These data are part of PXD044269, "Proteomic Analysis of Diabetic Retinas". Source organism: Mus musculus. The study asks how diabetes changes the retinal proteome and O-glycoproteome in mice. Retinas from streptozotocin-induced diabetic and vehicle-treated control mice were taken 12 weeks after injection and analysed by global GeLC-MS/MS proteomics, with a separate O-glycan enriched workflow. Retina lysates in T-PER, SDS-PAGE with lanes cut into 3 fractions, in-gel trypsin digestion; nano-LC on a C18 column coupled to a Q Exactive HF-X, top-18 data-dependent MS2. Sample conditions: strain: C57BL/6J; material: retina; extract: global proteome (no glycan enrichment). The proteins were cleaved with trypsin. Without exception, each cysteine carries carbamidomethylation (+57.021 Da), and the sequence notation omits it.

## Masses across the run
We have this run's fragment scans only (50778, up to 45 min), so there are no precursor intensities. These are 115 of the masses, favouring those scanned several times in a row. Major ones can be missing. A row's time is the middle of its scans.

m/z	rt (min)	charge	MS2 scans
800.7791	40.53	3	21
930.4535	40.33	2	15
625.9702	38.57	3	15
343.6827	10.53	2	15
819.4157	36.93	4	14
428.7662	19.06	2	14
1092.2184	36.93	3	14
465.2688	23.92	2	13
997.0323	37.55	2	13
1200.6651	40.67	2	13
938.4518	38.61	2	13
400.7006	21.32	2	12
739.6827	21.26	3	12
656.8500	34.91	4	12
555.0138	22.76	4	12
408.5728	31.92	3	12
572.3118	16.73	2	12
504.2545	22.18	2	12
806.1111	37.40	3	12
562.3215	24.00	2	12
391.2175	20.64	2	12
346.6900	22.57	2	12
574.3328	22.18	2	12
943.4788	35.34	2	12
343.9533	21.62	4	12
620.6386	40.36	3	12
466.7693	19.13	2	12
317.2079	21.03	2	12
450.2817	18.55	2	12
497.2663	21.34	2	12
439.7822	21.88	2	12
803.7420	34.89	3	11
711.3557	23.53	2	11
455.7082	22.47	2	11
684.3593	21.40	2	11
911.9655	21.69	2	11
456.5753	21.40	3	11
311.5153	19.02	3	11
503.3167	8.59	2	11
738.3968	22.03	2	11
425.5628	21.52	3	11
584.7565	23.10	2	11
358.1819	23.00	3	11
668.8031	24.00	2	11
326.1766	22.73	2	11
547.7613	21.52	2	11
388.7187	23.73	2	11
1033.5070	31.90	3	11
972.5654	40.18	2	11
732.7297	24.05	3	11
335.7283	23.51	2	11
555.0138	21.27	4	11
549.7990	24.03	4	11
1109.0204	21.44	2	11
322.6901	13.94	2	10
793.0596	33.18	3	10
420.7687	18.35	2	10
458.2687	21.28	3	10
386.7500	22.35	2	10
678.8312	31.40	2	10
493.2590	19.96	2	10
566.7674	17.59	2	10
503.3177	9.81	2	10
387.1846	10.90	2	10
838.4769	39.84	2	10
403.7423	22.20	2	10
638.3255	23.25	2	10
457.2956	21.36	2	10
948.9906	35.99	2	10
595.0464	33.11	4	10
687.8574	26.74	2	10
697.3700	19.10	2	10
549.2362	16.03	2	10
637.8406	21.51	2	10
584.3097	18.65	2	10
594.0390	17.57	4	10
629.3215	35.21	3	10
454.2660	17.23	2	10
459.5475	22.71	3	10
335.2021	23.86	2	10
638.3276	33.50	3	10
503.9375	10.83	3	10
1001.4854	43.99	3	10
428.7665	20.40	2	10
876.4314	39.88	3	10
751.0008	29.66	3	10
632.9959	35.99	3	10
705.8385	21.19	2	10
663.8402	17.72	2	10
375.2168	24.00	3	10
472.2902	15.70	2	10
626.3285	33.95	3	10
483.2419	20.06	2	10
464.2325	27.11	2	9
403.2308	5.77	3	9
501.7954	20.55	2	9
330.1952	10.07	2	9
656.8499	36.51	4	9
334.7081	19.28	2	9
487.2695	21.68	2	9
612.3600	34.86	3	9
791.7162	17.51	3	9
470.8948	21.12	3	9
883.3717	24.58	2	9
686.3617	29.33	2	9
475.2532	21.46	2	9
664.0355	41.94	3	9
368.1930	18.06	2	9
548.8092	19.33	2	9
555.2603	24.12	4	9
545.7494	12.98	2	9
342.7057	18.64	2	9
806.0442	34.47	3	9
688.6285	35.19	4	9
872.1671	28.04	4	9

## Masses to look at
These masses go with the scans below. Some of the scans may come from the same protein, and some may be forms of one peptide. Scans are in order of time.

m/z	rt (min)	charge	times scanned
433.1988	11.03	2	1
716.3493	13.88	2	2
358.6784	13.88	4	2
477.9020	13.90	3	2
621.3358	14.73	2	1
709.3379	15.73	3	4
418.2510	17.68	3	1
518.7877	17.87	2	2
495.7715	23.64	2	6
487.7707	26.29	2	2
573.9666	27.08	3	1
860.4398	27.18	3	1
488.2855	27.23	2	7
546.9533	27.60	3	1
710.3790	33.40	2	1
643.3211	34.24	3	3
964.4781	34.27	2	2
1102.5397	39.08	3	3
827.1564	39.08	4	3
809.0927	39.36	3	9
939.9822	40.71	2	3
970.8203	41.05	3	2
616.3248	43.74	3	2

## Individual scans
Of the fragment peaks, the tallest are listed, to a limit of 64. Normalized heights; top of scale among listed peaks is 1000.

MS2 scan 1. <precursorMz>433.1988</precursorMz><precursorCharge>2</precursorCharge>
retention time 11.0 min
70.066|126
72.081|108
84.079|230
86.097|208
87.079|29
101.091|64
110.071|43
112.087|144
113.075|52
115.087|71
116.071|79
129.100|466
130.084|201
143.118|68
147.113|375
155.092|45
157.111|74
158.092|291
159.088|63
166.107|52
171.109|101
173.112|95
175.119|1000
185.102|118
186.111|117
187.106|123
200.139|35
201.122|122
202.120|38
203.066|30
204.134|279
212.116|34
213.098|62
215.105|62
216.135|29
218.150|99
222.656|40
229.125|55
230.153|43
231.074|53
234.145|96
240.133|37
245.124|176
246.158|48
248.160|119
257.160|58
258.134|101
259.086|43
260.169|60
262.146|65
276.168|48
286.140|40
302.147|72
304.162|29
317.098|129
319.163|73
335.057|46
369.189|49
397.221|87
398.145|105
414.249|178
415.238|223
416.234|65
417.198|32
Fragment annotation: none made
ID: unidentified

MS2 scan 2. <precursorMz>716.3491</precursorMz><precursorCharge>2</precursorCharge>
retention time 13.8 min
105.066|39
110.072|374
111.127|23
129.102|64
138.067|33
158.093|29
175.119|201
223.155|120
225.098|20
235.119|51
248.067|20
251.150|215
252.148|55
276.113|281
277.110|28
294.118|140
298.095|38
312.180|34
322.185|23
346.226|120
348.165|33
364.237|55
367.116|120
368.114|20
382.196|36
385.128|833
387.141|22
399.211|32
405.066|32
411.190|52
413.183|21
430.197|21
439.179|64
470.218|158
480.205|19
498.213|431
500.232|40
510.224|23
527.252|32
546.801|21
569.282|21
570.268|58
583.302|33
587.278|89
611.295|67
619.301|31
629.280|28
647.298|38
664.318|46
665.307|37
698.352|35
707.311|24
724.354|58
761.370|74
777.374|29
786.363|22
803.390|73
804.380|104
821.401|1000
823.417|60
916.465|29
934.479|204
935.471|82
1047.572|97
Fragment annotation: 175.119 y1 +R, 312.180 y2 +H, 399.211 y3 +S, 587.278 y5 +ST, 724.354 y6 +H, 821.401 y7 +P, 934.479 y8 +I, 1047.572 y9 +L, 248.067 b2 +SC, 385.128 b3 +H, 498.213 b4 +L, 611.295 b5 +I, 158.093 y1-NH3, 569.282 y5-H2O, 570.268 y5-NH3, 707.311 y6-NH3, 803.390 y7-H2O, 804.380 y7-NH3, 916.465 y8-H2O, 664.318 y11-NH3²⁺, 367.116 b3-H2O, 480.205 b4-H2O, 470.218 a4, 583.302 a5, 223.155 int HL-CO, 225.098 int HS, 235.119 int PH, 251.150 int HL, 298.095 int CH, 364.237 int HLI, 110.072 imm(H)
ID: SCHLIPHSTSHR
Estimated probability: 99%
From: Gamma-crystallin F (Crygf, Q9CXV3)

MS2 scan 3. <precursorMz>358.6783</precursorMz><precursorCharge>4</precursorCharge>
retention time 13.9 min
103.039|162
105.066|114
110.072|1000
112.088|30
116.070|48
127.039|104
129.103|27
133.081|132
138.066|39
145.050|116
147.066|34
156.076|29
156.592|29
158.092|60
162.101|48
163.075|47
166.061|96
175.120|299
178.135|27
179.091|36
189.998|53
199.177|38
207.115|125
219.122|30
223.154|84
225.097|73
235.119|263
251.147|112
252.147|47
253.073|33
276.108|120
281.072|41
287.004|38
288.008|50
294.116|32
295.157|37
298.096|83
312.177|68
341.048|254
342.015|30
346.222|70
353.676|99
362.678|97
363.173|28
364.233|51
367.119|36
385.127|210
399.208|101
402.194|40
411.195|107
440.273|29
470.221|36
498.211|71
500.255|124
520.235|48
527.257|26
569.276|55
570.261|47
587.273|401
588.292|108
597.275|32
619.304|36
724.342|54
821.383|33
The same neutral mass as scan 2, at another charge and at about the same time. Recurring here: scan 2's b3, b4, y1, y2, y3 and y6.
Fragment annotation: 175.120 y1 +R, 312.177 y2 +H, 156.592 y2²⁺, 399.208 y3 +S, 500.255 y4 +T, 724.342 y6 +HS, 362.678 y6²⁺, 385.127 b3 +SCH, 498.211 b4 +L, 158.092 y1-NH3, 569.276 y5-H2O, 570.261 y5-NH3, 402.194 y7-H2O²⁺, 367.119 b3-H2O, 223.154 int HL-CO, 225.097 int HS, 235.119 int PH, 251.147 int HL, 298.096 int CH, 364.233 int HLI, 110.072 imm(H), 112.088 imm(R-NH3)
ID: SCHLIPHSTSHR
Estimated probability: 99%
From: Gamma-crystallin F (Crygf, Q9CXV3)

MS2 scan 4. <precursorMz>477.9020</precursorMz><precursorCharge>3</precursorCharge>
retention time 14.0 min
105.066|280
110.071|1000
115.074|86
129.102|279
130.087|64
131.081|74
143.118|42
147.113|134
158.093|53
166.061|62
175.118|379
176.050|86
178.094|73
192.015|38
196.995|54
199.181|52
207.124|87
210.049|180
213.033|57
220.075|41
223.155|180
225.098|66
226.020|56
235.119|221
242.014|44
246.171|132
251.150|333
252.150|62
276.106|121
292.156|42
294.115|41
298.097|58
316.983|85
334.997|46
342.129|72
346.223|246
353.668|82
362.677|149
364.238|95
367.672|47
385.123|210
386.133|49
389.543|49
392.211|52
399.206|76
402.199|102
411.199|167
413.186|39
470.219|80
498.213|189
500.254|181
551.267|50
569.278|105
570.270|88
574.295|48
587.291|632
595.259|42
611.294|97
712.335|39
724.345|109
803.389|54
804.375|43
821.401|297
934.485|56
The same neutral mass as scan 3, at another charge and at about the same time. Shared peaks include scan 3's b3, b4, y1, y3, y4, y6 and y6²⁺.
Fragment annotation: 175.118 y1 +R, 399.206 y3 +SH, 500.254 y4 +T, 587.291 y5 +S, 724.345 y6 +H, 362.677 y6²⁺, 821.401 y7 +P, 411.199 y7²⁺, 934.485 y8 +I, 385.123 b3 +SCH, 498.213 b4 +L, 611.294 b5 +I, 158.093 y1-NH3, 569.278 y5-H2O, 570.270 y5-NH3, 353.668 y6-H2O²⁺, 803.389 y7-H2O, 804.375 y7-NH3, 402.199 y7-H2O²⁺, 220.075 a2, 470.219 a4, 207.124 int PH-CO, 223.155 int HL-CO, 225.098 int HS, 235.119 int PH, 251.150 int HL, 298.097 int CH, 110.071 imm(H)
ID: SCHLIPHSTSHR
Estimated probability: 99%
From: Gamma-crystallin F (Crygf, Q9CXV3)

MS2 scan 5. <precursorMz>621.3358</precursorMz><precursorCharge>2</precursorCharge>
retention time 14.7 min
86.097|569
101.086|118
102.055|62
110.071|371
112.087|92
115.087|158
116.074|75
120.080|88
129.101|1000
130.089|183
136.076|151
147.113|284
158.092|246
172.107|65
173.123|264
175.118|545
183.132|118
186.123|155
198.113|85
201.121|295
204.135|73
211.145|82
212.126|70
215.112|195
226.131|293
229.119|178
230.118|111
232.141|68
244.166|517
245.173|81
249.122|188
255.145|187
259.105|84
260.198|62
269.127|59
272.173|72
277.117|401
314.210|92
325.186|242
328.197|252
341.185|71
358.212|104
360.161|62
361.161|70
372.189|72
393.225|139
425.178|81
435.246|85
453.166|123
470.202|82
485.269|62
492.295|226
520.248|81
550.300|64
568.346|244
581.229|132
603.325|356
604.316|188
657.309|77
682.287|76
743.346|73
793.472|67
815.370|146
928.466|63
Fragment annotation: 175.118 y1 +R, 520.248 y5, 657.309 y6 +H, 815.370 y8 +SA, 928.466 y9 +I, 201.121 b2 +SI, 314.210 b3 +L, 158.092 y1-NH3, 259.105 int GNS, 86.097 imm(L/I), 110.071 imm(H), 112.087 imm(R-NH3)
ID: SILISAHGNSSR
Estimated probability: 99%
From: Bisphosphoglycerate mutase (Bpgm, P15327)

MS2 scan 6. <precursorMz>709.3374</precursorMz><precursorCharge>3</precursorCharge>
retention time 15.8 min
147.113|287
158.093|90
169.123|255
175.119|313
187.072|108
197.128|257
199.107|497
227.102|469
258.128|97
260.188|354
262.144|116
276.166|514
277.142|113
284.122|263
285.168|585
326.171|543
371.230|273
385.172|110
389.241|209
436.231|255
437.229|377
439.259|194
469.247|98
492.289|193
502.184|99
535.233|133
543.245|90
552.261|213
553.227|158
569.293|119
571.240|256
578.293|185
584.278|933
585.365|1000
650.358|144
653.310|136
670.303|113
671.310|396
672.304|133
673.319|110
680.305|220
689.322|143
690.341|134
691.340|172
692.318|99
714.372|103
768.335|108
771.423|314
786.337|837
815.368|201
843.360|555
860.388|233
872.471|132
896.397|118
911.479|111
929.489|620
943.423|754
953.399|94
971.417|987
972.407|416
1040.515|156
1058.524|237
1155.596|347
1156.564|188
Fragment annotation: 147.113 y1 +K, 389.241 y3 +EL, 585.365 y5 +PV, 771.423 y7 +GE, 872.471 y8 +T, 929.489 y9 +G, 1058.524 y10 +E, 1155.596 y11 +P, 578.293 y11²⁺, 285.168 b3 +GAR, 469.247 b5 +PS, 584.278 b6 +D, 671.310 b7 +S, 786.337 b8 +N[Deamidated], 843.360 b9 +G, 971.417 b10 +Q, 371.230 y3-H2O, 911.479 y9-H2O, 1040.515 y10-H2O, 569.293 y11-H2O²⁺, 653.310 b7-H2O, 768.335 b8-H2O, 953.399 b10-H2O, 860.388 b18-H2O²⁺, 815.368 a9, 943.423 a10, 187.072 int EG, 197.128 int PV, 199.107 int PE-CO, 227.102 int PE, 284.122 int PEG, 326.171 int EPV, 385.172 int PEGT, 571.240 int PEGTGE
ID: GARPSDSN[Deamidated]GQPEGTGEPVELK
Estimated probability: 99%
From: Lens fiber major intrinsic protein (Mip, P51180)

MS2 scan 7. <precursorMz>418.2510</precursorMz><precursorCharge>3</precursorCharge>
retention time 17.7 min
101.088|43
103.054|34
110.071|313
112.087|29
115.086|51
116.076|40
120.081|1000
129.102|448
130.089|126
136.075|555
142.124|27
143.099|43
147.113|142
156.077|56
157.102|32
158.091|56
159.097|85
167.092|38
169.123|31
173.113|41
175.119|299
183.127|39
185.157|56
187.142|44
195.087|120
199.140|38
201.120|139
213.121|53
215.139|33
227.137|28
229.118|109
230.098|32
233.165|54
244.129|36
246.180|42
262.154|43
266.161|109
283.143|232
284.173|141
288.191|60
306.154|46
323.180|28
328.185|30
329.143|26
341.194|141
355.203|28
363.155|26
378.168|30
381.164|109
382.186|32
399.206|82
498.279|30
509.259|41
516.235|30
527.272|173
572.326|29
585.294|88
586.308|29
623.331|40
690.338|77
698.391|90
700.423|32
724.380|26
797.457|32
Fragment annotation: 175.119 y1 +R, 262.154 y2 +S, 399.206 y3 +H, 498.279 y4 +V, 698.391 y6 +LS, 797.457 y7 +V, 158.091 y1-NH3, 382.186 y3-NH3, 341.194 y6-NH3²⁺, 110.071 imm(H), 112.087 imm(R-NH3)
ID: VKDLVLSVHSR
Estimated probability: 99%
From: Spliceosome associated factor 3, U4/U6 recycling protein (Sart3, Q9JLI8)

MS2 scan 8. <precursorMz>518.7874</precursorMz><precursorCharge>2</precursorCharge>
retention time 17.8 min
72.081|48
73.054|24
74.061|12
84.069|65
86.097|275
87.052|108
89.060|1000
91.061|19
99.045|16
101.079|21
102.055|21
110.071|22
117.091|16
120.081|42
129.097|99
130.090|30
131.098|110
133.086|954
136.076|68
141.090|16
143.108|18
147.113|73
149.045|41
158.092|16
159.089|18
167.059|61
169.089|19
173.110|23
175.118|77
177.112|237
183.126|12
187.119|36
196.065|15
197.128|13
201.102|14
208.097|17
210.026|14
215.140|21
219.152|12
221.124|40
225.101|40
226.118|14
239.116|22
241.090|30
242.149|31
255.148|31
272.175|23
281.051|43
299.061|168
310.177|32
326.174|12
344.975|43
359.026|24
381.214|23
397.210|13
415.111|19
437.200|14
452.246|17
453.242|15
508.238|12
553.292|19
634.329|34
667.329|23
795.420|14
Fragment annotation: 147.113 y1 +K, 310.177 y2 +Y, 381.214 y3 +A, 452.246 y4 +A, 553.292 y5 +T, 795.420 y7 +EL, 242.149 b2 +LQ, 453.242 y8-H2O²⁺, 74.061 imm(T), 86.097 imm(L/I), 102.055 imm(E), 136.076 imm(Y)
ID: LQELTAAYK
Estimated probability: 90%
From: mRNA (2'-O-methyladenosine-N(6)-)-methyltransferase (Pcif1, P59114)

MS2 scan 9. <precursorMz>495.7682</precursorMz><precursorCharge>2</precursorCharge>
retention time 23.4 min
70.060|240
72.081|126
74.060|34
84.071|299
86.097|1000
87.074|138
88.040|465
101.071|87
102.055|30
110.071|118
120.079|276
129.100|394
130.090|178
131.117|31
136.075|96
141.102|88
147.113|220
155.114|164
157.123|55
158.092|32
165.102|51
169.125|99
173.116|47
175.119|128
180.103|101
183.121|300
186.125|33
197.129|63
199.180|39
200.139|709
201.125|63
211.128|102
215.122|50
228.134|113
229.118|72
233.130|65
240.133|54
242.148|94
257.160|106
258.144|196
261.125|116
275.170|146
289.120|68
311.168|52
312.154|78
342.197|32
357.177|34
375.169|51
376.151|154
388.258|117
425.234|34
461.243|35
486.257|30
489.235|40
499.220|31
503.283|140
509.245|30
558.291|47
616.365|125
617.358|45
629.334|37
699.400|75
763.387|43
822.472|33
Fragment annotation: 147.113 y1 +K, 275.170 y2 +Q, 388.258 y3 +I, 503.283 y4 +D, 616.365 y5 +I, 228.134 b2 +NL, 375.169 b3 +M[Oxidation], 257.160 y2-H2O, 258.144 y2-NH3, 486.257 y4-NH3, 699.400 y6-CH4SO, 311.168 b3-CH4SO, 200.139 a2, 357.177 int DIQ, 376.151 int M[Oxidation]ID, 489.235 int LM[Oxidation]ID, 86.097 imm(L/I), 88.040 imm(D), 101.071 imm(Q)
ID: NLM[Oxidation]IDIQK
Estimated probability: 99%
From: Cell adhesion molecule 1 (Cadm1, Q8R5M8)

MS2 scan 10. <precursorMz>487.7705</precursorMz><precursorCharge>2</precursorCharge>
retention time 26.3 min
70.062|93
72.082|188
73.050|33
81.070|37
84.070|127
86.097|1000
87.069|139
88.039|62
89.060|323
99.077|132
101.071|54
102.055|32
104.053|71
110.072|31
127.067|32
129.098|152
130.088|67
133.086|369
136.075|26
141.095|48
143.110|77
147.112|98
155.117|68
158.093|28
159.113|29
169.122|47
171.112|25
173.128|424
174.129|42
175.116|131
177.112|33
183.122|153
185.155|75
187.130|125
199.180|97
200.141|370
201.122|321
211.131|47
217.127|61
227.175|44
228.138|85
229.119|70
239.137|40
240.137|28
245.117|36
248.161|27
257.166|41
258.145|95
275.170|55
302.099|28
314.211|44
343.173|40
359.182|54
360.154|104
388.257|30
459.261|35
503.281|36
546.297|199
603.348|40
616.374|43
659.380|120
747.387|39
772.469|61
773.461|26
Compared with scan 9, this peptide measures about 16.00 Da lighter. The peaks in common include that scan's b2, y1, y2, y3, y4 and y5.
Fragment annotation: 147.112 y1 +K, 275.170 y2 +Q, 388.257 y3 +I, 503.281 y4 +D, 616.374 y5 +I, 228.138 b2 +NL, 130.088 y1-NH3, 258.145 y2-NH3, 200.141 a2, 86.097 imm(L/I), 88.039 imm(D), 101.071 imm(Q), 104.053 imm(M)
ID: NLMIDIQK
Estimated probability: 99%
From: Cell adhesion molecule 1 (Cadm1, Q8R5M8)

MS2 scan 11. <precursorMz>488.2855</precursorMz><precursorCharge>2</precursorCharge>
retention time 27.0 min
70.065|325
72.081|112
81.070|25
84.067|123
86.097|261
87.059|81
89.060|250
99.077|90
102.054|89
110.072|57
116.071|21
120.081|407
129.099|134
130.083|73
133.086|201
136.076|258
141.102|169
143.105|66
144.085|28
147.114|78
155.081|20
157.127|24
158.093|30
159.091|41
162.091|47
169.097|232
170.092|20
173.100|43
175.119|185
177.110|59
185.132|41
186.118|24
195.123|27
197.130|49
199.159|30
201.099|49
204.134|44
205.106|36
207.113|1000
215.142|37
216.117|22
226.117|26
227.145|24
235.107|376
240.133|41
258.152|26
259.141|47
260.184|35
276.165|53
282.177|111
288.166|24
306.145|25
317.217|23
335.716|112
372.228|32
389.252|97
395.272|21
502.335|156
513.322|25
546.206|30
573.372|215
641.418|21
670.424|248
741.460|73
Fragment annotation: 175.119 y1 +R, 276.165 y2 +T, 389.252 y3 +L, 502.335 y4 +I, 573.372 y5 +A, 670.424 y6 +P, 335.716 y6²⁺, 741.460 y7 +A, 235.107 b2 +SF, 306.145 b3 +A, 158.093 y1-NH3, 259.141 y2-NH3, 372.228 y3-NH3, 207.113 a2, 141.102 int AP-CO, 169.097 int AP, 240.133 int APA, 70.065 imm(P), 86.097 imm(L/I), 120.081 imm(F)
ID: SFAPAILTR
Estimated probability: 99%
From: Lens fiber major intrinsic protein (Mip, P51180)

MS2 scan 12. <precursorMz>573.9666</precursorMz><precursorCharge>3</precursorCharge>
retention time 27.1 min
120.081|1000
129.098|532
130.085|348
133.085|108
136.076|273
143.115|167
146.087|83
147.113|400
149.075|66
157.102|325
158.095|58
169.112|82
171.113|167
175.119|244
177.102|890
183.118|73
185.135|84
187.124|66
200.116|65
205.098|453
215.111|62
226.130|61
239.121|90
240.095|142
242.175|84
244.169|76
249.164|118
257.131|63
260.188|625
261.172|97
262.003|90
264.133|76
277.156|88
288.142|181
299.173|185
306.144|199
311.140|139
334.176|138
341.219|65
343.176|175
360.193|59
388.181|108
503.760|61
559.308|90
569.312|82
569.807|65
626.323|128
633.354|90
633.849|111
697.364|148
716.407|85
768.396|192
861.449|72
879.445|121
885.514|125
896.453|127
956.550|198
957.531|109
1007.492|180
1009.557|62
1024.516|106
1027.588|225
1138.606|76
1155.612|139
Fragment annotation: 147.113 y1 +K, 559.308 y5, 885.514 y8 +GLR, 956.550 y9 +A, 1027.588 y10 +A, 205.098 b2 +GF, 306.144 b3 +T, 130.085 y1-NH3, 633.354 y12-H2O²⁺, 177.102 a2, 120.081 imm(F), 633.849 y12-H2O²⁺ 13C
ID: GFTMQQAAGLRPSDLK
Estimated probability: 90%
From: Retinaldehyde-binding protein 1 (Rlbp1, Q9Z275)

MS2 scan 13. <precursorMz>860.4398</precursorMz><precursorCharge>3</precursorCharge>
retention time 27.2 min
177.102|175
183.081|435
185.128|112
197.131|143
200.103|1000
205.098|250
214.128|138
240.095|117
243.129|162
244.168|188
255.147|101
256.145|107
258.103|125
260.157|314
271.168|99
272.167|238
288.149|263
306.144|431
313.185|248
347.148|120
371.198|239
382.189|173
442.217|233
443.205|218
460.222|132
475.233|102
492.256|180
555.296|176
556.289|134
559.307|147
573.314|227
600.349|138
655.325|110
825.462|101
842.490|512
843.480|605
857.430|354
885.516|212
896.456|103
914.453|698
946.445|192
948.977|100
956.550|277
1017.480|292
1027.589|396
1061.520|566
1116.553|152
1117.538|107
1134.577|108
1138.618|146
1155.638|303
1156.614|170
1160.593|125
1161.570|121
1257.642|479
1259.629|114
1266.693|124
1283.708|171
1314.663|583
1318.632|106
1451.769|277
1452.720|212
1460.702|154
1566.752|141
Fragment annotation: 600.349 y5, 857.430 y7 +PC, 914.453 y8 +G, 1061.520 y9 +F, 1160.593 y10 +V, 1257.642 y11 +P, 1314.663 y12 +G, 1566.752 y14 +DH, 948.977 y17²⁺ +TTK, 200.103 b2 +AQ, 313.185 b3 +L, 255.147 y2-NH3, 556.289 b10-NH3²⁺
ID: AQLEQLTTKDHGPVFGPCSQLPR
Estimated probability: 99%
From: Retinaldehyde-binding protein 1 (Rlbp1, Q9Z275)

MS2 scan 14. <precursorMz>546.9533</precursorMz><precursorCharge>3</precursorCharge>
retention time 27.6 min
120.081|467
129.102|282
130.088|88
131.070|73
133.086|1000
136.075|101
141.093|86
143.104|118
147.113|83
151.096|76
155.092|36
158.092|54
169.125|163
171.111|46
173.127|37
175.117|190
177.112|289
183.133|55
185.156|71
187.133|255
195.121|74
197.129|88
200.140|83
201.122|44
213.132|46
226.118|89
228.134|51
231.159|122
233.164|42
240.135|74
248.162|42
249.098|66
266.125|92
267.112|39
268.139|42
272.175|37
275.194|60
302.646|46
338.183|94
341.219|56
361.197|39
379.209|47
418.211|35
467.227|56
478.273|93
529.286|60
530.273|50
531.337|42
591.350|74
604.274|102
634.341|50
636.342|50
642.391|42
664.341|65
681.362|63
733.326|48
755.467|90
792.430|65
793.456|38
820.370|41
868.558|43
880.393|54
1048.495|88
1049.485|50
Fragment annotation: 175.117 y1 +R, 338.183 y2 +Y, 467.227 y3 +E, 604.274 y4 +H, 302.646 y4²⁺, 733.326 y5 +E, 880.393 y6 +F, 1048.495 y8 +PA, 266.125 b2 +HQ, 379.209 b3 +L, 478.273 b4 +V, 591.350 b5 +L, 158.092 y1-NH3, 249.098 b2-NH3, 361.197 b3-H2O, 341.219 int QLV, 120.081 imm(F), 136.075 imm(Y)
ID: HQLVLPAFEHEYR
Estimated probability: 99%
From: mRNA (2'-O-methyladenosine-N(6)-)-methyltransferase (Pcif1, P59114)

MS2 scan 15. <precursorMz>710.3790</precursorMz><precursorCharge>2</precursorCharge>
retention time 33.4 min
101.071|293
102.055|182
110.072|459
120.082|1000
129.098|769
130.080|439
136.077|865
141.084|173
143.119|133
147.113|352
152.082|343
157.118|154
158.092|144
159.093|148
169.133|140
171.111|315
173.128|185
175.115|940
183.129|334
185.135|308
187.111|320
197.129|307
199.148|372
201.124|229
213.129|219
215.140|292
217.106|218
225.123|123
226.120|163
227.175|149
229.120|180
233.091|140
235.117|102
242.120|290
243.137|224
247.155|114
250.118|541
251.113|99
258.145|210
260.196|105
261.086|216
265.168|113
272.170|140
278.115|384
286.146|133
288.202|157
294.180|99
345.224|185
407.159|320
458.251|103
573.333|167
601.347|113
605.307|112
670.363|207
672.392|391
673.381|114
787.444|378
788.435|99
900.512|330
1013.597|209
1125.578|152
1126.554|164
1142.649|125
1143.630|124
Fragment annotation: 345.224 y3 +AVR, 573.333 y5 +VE, 672.392 y6 +V, 787.444 y7 +D, 900.512 y8 +L, 1013.597 y9 +L, 1142.649 y10 +E, 278.115 b2 +NY, 407.159 b3 +E, 158.092 y1-NH3, 261.086 b2-NH3, 250.118 a2, 102.055 imm(E), 136.077 imm(Y)
ID: NYELLDVVEAVR
Estimated probability: 99%
From: E3 ubiquitin-protein ligase RNF31 (Rnf31, Q924T7)

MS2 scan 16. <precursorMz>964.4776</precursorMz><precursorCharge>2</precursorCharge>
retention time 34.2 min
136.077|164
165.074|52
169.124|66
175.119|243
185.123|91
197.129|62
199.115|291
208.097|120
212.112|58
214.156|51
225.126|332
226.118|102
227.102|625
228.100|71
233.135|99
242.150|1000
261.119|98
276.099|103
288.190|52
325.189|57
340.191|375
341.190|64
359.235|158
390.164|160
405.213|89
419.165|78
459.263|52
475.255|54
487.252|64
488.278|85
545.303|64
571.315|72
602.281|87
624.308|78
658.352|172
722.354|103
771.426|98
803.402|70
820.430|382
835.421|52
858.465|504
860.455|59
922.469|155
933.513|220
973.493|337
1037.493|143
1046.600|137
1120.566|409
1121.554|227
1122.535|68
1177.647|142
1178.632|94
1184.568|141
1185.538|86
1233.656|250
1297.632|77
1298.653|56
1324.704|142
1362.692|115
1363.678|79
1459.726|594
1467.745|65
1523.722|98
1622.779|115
Fragment annotation: 175.119 y1 +R, 359.235 y3 +AL, 488.278 y4 +E, 722.354 y6 +SM[Oxidation], 835.421 y7 +L, 922.469 y8 +S, 1037.493 y9 +D, 1184.568 y10 +F, 1297.632 y11 +L, 1523.722 y13 +PE, 242.150 b2 +LQ, 405.213 b3 +Y, 658.352 y6-CH4SO, 858.465 y8-CH4SO, 973.493 y9-CH4SO, 1120.566 y10-CH4SO, 1362.692 y12-CH4SO, 225.126 b2-NH3, 214.156 a2, 390.164 int YPE, 487.252 int PELF, 602.281 int PELFD, 136.077 imm(Y)
ID: LQYPELFDSLSM[Oxidation]EALR
Estimated probability: 99%
From: Retinaldehyde-binding protein 1 (Rlbp1, Q9Z275)

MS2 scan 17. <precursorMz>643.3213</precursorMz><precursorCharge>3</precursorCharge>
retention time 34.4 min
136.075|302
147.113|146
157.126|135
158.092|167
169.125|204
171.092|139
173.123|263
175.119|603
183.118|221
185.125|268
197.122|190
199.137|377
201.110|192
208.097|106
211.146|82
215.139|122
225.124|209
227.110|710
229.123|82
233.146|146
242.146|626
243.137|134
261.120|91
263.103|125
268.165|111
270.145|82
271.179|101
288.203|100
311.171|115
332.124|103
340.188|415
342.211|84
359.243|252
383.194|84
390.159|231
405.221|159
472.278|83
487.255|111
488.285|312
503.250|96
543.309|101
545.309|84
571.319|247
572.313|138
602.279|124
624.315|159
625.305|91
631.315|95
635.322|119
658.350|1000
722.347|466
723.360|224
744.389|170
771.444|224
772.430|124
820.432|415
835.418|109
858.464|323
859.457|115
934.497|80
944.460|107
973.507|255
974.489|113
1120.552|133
The same neutral mass as scan 16, in a different charge state and at about the same time. Shared peaks include that scan's b2, b3, y1, y3, y4, y6 and y7.
Fragment annotation: 175.119 y1 +R, 288.203 y2 +L, 359.243 y3 +A, 488.285 y4 +E, 635.322 y5 +M[Oxidation], 722.347 y6 +S, 835.418 y7 +L, 242.146 b2 +LQ, 405.221 b3 +Y, 631.315 b5 +PE, 744.389 b6 +L, 158.092 y1-NH3, 271.179 y2-NH3, 342.211 y3-NH3, 571.319 y5-CH4SO, 658.350 y6-CH4SO, 858.464 y8-CH4SO, 225.124 b2-NH3, 340.188 int PEL, 487.255 int PELF, 503.250 int YPEL, 602.279 int PELFD, 136.075 imm(Y)
ID: LQYPELFDSLSM[Oxidation]EALR
Estimated probability: 99%
From: Retinaldehyde-binding protein 1 (Rlbp1, Q9Z275)

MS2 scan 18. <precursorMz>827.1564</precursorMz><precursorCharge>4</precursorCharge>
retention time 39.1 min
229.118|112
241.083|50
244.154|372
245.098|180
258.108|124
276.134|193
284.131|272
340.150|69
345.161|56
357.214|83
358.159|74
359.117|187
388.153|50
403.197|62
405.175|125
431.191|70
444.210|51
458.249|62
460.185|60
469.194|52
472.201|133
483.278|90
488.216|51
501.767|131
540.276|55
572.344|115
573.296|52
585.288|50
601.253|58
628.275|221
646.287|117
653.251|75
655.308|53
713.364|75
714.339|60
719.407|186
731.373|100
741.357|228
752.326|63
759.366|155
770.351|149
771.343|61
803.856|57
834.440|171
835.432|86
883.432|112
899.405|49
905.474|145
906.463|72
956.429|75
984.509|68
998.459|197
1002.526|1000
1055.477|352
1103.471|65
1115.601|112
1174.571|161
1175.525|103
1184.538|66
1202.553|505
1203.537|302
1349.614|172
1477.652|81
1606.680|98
Fragment annotation: 572.344 y6, 719.407 y7 +F, 834.440 y8 +D, 905.474 y9 +A, 1002.526 y10 +P, 501.767 y10²⁺, 1115.601 y11 +L, 483.278 b4, 655.308 b6 +GD, 770.351 b7 +D, 883.432 b8 +L, 998.459 b9 +D, 1055.477 b10 +G, 1202.553 b11 +F, 1349.614 b12 +F, 1477.652 b13 +Q, 803.856 b14²⁺ +E, 984.509 y10-H2O, 906.463 y17-NH3²⁺, 752.326 b7-H2O, 1184.538 b11-H2O, 229.118 int DL, 258.108 int QE, 276.134 int FQ, 340.150 int EID-H2O, 358.159 int EID, 359.117 int DEN, 405.175 int FQE, 431.191 int PADF, 472.201 int IDEN, 488.216 int PADFG
ID: VFVHGDDLDGFFQEIDENILPADFGGTLPK
Estimated probability: 99%
From: Retinaldehyde-binding protein 1 (Rlbp1, Q9Z275)

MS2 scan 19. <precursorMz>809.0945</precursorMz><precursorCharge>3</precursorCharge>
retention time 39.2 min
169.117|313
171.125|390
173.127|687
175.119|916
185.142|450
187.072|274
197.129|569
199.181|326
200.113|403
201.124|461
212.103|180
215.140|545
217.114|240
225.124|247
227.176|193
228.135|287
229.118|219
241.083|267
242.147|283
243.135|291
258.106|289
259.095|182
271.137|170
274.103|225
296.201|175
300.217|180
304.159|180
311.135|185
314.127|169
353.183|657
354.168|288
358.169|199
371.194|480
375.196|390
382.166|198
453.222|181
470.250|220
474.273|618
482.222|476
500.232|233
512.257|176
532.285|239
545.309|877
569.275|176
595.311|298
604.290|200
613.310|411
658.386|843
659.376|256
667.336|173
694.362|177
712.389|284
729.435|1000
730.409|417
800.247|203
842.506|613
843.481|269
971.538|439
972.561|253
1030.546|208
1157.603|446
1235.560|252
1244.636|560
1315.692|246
Fragment annotation: 175.119 y1 +R, 304.159 y2 +E, 375.196 y3 +A, 474.273 y4 +V, 545.309 y5 +A, 658.386 y6 +L, 729.435 y7 +A, 842.506 y8 +L, 971.538 y9 +E, 1157.603 y11 +GE, 1244.636 y12 +S, 1315.692 y13 +A, 243.135 b2 +EL, 371.194 b3 +Q, 500.232 b4 +E, 613.310 b5 +L, 712.389 b6 +V, 358.169 y3-NH3, 225.124 b2-H2O, 353.183 b3-H2O, 354.168 b3-NH3, 482.222 b4-H2O, 595.311 b5-H2O, 215.140 a2, 187.072 int GE, 228.135 int VQ, 242.147 int LQ, 258.106 int QE, 271.137 int AQA, 274.103 int SGE
ID: ELQELVQAQAASGEELALAVAER
Estimated probability: 99%
From: Retinaldehyde-binding protein 1 (Rlbp1, Q9Z275)

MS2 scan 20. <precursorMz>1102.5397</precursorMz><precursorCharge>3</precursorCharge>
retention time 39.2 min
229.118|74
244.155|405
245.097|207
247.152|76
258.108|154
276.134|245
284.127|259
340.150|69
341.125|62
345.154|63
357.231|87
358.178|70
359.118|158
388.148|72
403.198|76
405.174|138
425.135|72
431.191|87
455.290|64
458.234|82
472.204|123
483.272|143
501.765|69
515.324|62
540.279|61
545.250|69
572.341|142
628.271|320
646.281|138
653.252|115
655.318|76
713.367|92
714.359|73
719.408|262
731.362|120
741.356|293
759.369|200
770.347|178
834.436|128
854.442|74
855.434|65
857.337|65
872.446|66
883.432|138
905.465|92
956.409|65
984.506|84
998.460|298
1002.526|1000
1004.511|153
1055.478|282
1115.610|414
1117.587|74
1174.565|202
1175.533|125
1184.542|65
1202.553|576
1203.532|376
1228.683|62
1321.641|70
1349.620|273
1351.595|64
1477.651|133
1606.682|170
The same neutral mass as scan 18, in a different charge state and at about the same time. Shared peaks include that scan's b12, y6, y7, y8, y9, y10, y10²⁺ and y11.
Fragment annotation: 515.324 y5, 572.341 y6 +G, 719.408 y7 +F, 834.436 y8 +D, 905.465 y9 +A, 1002.526 y10 +P, 501.765 y10²⁺, 1115.610 y11 +L, 1228.683 y12 +I, 483.272 b4, 655.318 b6 +GD, 770.347 b7 +D, 883.432 b8 +L, 998.460 b9 +D, 1055.478 b10 +G, 1202.553 b11 +F, 1349.620 b12 +F, 984.506 y10-H2O, 1184.542 b11-H2O, 855.434 a8, 229.118 int DL, 258.108 int QE, 276.134 int FQ, 359.118 int DEN, 405.174 int FQE, 431.191 int PADF, 472.204 int IDEN
ID: VFVHGDDLDGFFQEIDENILPADFGGTLPK
Estimated probability: 99%
From: Retinaldehyde-binding protein 1 (Rlbp1, Q9Z275)

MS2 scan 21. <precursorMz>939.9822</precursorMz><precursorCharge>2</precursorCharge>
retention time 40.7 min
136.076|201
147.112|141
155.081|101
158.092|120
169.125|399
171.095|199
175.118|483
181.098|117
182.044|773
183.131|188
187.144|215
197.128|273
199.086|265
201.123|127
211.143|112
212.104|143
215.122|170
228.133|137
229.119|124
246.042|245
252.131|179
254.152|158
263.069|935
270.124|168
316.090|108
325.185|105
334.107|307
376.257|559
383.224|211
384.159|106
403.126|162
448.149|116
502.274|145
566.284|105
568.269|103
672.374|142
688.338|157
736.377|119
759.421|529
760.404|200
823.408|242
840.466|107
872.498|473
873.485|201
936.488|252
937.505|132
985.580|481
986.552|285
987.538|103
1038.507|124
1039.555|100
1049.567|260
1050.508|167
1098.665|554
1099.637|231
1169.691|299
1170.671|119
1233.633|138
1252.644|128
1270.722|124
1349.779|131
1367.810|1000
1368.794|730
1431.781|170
Fragment annotation: 175.118 y1 +R, 566.284 y4 +M[Oxidation]ML, 736.377 y6 +AV, 823.408 y7 +S, 936.488 y8 +L, 1049.567 y9 +L, 1431.781 y13, 263.069 b2 +DM[Oxidation], 334.107 b3 +A, 448.149 b4 +N, 158.092 y1-NH3, 502.274 y4-CH4SO, 872.498 y8-CH4SO, 985.580 y9-CH4SO, 1098.665 y10-CH4SO, 316.090 b3-H2O, 1038.507 b10-H2O, 383.224 int PTAL
ID: DM[Oxidation]ANPTALLLSAVM[Oxidation]MLR
Estimated probability: 70%
Could also be: DM[Oxidation]ANPTALLLSAVMM[Oxidation]LR - 30%
From: Isocitrate dehydrogenase [NAD] subunit alpha, mitochondrial (Idh3a, Q9D6R2)

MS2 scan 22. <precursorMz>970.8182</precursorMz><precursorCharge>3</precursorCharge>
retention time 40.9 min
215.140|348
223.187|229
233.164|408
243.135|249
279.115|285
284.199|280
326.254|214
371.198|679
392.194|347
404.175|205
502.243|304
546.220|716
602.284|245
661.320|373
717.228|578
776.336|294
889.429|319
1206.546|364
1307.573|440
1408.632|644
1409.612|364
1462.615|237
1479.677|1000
Fragment annotation: 661.320 y5, 776.336 y6 +D, 889.429 y7 +L, 1206.546 y10 +STE, 1307.573 y11 +T, 1408.632 y12 +T, 1479.677 y13 +A, 243.135 b2 +LE, 371.198 b3 +Q, 215.140 a2, 279.115 int MF, 392.194 int MFL
ID: LEQMFLVALADTVATTSTELDENRDK
Estimated probability: 90%
From: DmX-like protein 2 (Dmxl2, Q8BPN8)

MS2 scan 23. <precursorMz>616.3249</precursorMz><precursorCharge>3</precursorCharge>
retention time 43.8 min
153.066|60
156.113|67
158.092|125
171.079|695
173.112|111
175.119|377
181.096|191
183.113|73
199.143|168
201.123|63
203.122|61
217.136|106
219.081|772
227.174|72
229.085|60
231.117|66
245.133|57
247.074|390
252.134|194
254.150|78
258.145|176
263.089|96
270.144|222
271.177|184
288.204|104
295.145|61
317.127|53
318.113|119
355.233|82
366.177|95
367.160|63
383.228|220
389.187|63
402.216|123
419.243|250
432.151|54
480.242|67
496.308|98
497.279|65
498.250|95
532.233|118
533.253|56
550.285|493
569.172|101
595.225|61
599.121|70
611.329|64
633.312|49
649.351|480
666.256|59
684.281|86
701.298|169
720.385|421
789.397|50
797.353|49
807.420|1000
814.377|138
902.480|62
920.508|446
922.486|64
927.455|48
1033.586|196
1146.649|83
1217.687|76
Fragment annotation: 175.119 y1 +R, 288.204 y2 +L, 419.243 y3 +M, 550.285 y4 +M, 649.351 y5 +V, 720.385 y6 +A, 807.420 y7 +S, 920.508 y8 +L, 1033.586 y9 +L, 1217.687 y11 +AL, 247.074 b2 +DM, 318.113 b3 +A, 432.151 b4 +N, 701.298 b7 +PTA, 814.377 b8 +L, 927.455 b9 +L, 158.092 y1-NH3, 271.177 y2-NH3, 402.216 y3-NH3, 533.253 y4-NH3, 789.397 y7-H2O, 902.480 y8-H2O, 797.353 b8-NH3, 219.081 a2, 183.113 int LS-H2O, 201.123 int LS, 203.122 int VM-CO, 217.136 int ML-CO, 227.174 int LL, 231.117 int VM, 245.133 int ML, 252.134 int PTA-H2O, 258.145 int SAV, 263.089 int MM, 270.144 int PTA, 317.127 int MAN, 383.228 int PTAL, 389.187 int SAVM
ID: DMANPTALLLSAVMMLR
Estimated probability: 99%
From: Isocitrate dehydrogenase [NAD] subunit alpha, mitochondrial (Idh3a, Q9D6R2)

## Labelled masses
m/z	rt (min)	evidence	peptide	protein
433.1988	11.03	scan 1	unassigned	-
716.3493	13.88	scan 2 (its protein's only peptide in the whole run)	SCHLIPHSTSHR	Crygf (rests on one peptide)
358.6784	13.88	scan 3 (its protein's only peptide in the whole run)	SCHLIPHSTSHR	Crygf (rests on one peptide)
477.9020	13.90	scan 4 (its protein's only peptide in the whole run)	SCHLIPHSTSHR	Crygf (rests on one peptide)
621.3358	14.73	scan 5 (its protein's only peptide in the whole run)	SILISAHGNSSR	Bpgm (rests on one peptide)
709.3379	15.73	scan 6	GARPSDSN[Deamidated]GQPEGTGEPVELK	Mip
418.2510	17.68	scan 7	VKDLVLSVHSR	Sart3
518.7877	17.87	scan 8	LQELTAAYK	Pcif1
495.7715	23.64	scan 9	NLM[Oxidation]IDIQK	Cadm1
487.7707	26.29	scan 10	NLMIDIQK	Cadm1
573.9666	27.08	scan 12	GFTMQQAAGLRPSDLK	Rlbp1
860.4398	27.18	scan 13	AQLEQLTTKDHGPVFGPCSQLPR	Rlbp1
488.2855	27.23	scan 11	SFAPAILTR	Mip
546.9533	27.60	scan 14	HQLVLPAFEHEYR	Pcif1
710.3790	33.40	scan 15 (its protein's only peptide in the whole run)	NYELLDVVEAVR	Rnf31 (rests on one peptide)
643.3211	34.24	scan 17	LQYPELFDSLSM[Oxidation]EALR	Rlbp1
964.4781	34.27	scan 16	LQYPELFDSLSM[Oxidation]EALR	Rlbp1
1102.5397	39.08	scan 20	VFVHGDDLDGFFQEIDENILPADFGGTLPK	Rlbp1
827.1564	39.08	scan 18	VFVHGDDLDGFFQEIDENILPADFGGTLPK	Rlbp1
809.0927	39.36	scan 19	ELQELVQAQAASGEELALAVAER	Rlbp1
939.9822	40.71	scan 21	DM[Oxidation]ANPTALLLSAVM[Oxidation]MLR (site uncertain)	Idh3a
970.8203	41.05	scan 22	LEQMFLVALADTVATTSTELDENRDK	Dmxl2
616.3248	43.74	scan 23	DMANPTALLLSAVMMLR	Idh3a

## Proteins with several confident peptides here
- Scans 6 and 11: 2 peptides of Lens fiber major intrinsic protein (Mip, P51180). These scans cover residues 188-196 and 239-259 of its 263 residues.
- Scans 8 and 14: 2 peptides of mRNA (2'-O-methyladenosine-N(6)-)-methyltransferase (Pcif1, P59114). These scans cover residues 606-618 and 659-667 of its 706 residues.
- Scans 12, 13, 16, 17, 18, 19 and 20: 5 peptides of Retinaldehyde-binding protein 1 (Rlbp1, Q9Z275). These scans cover residues 20-42, 65-87, 122-137, 206-221 and 266-295 of its 317 residues.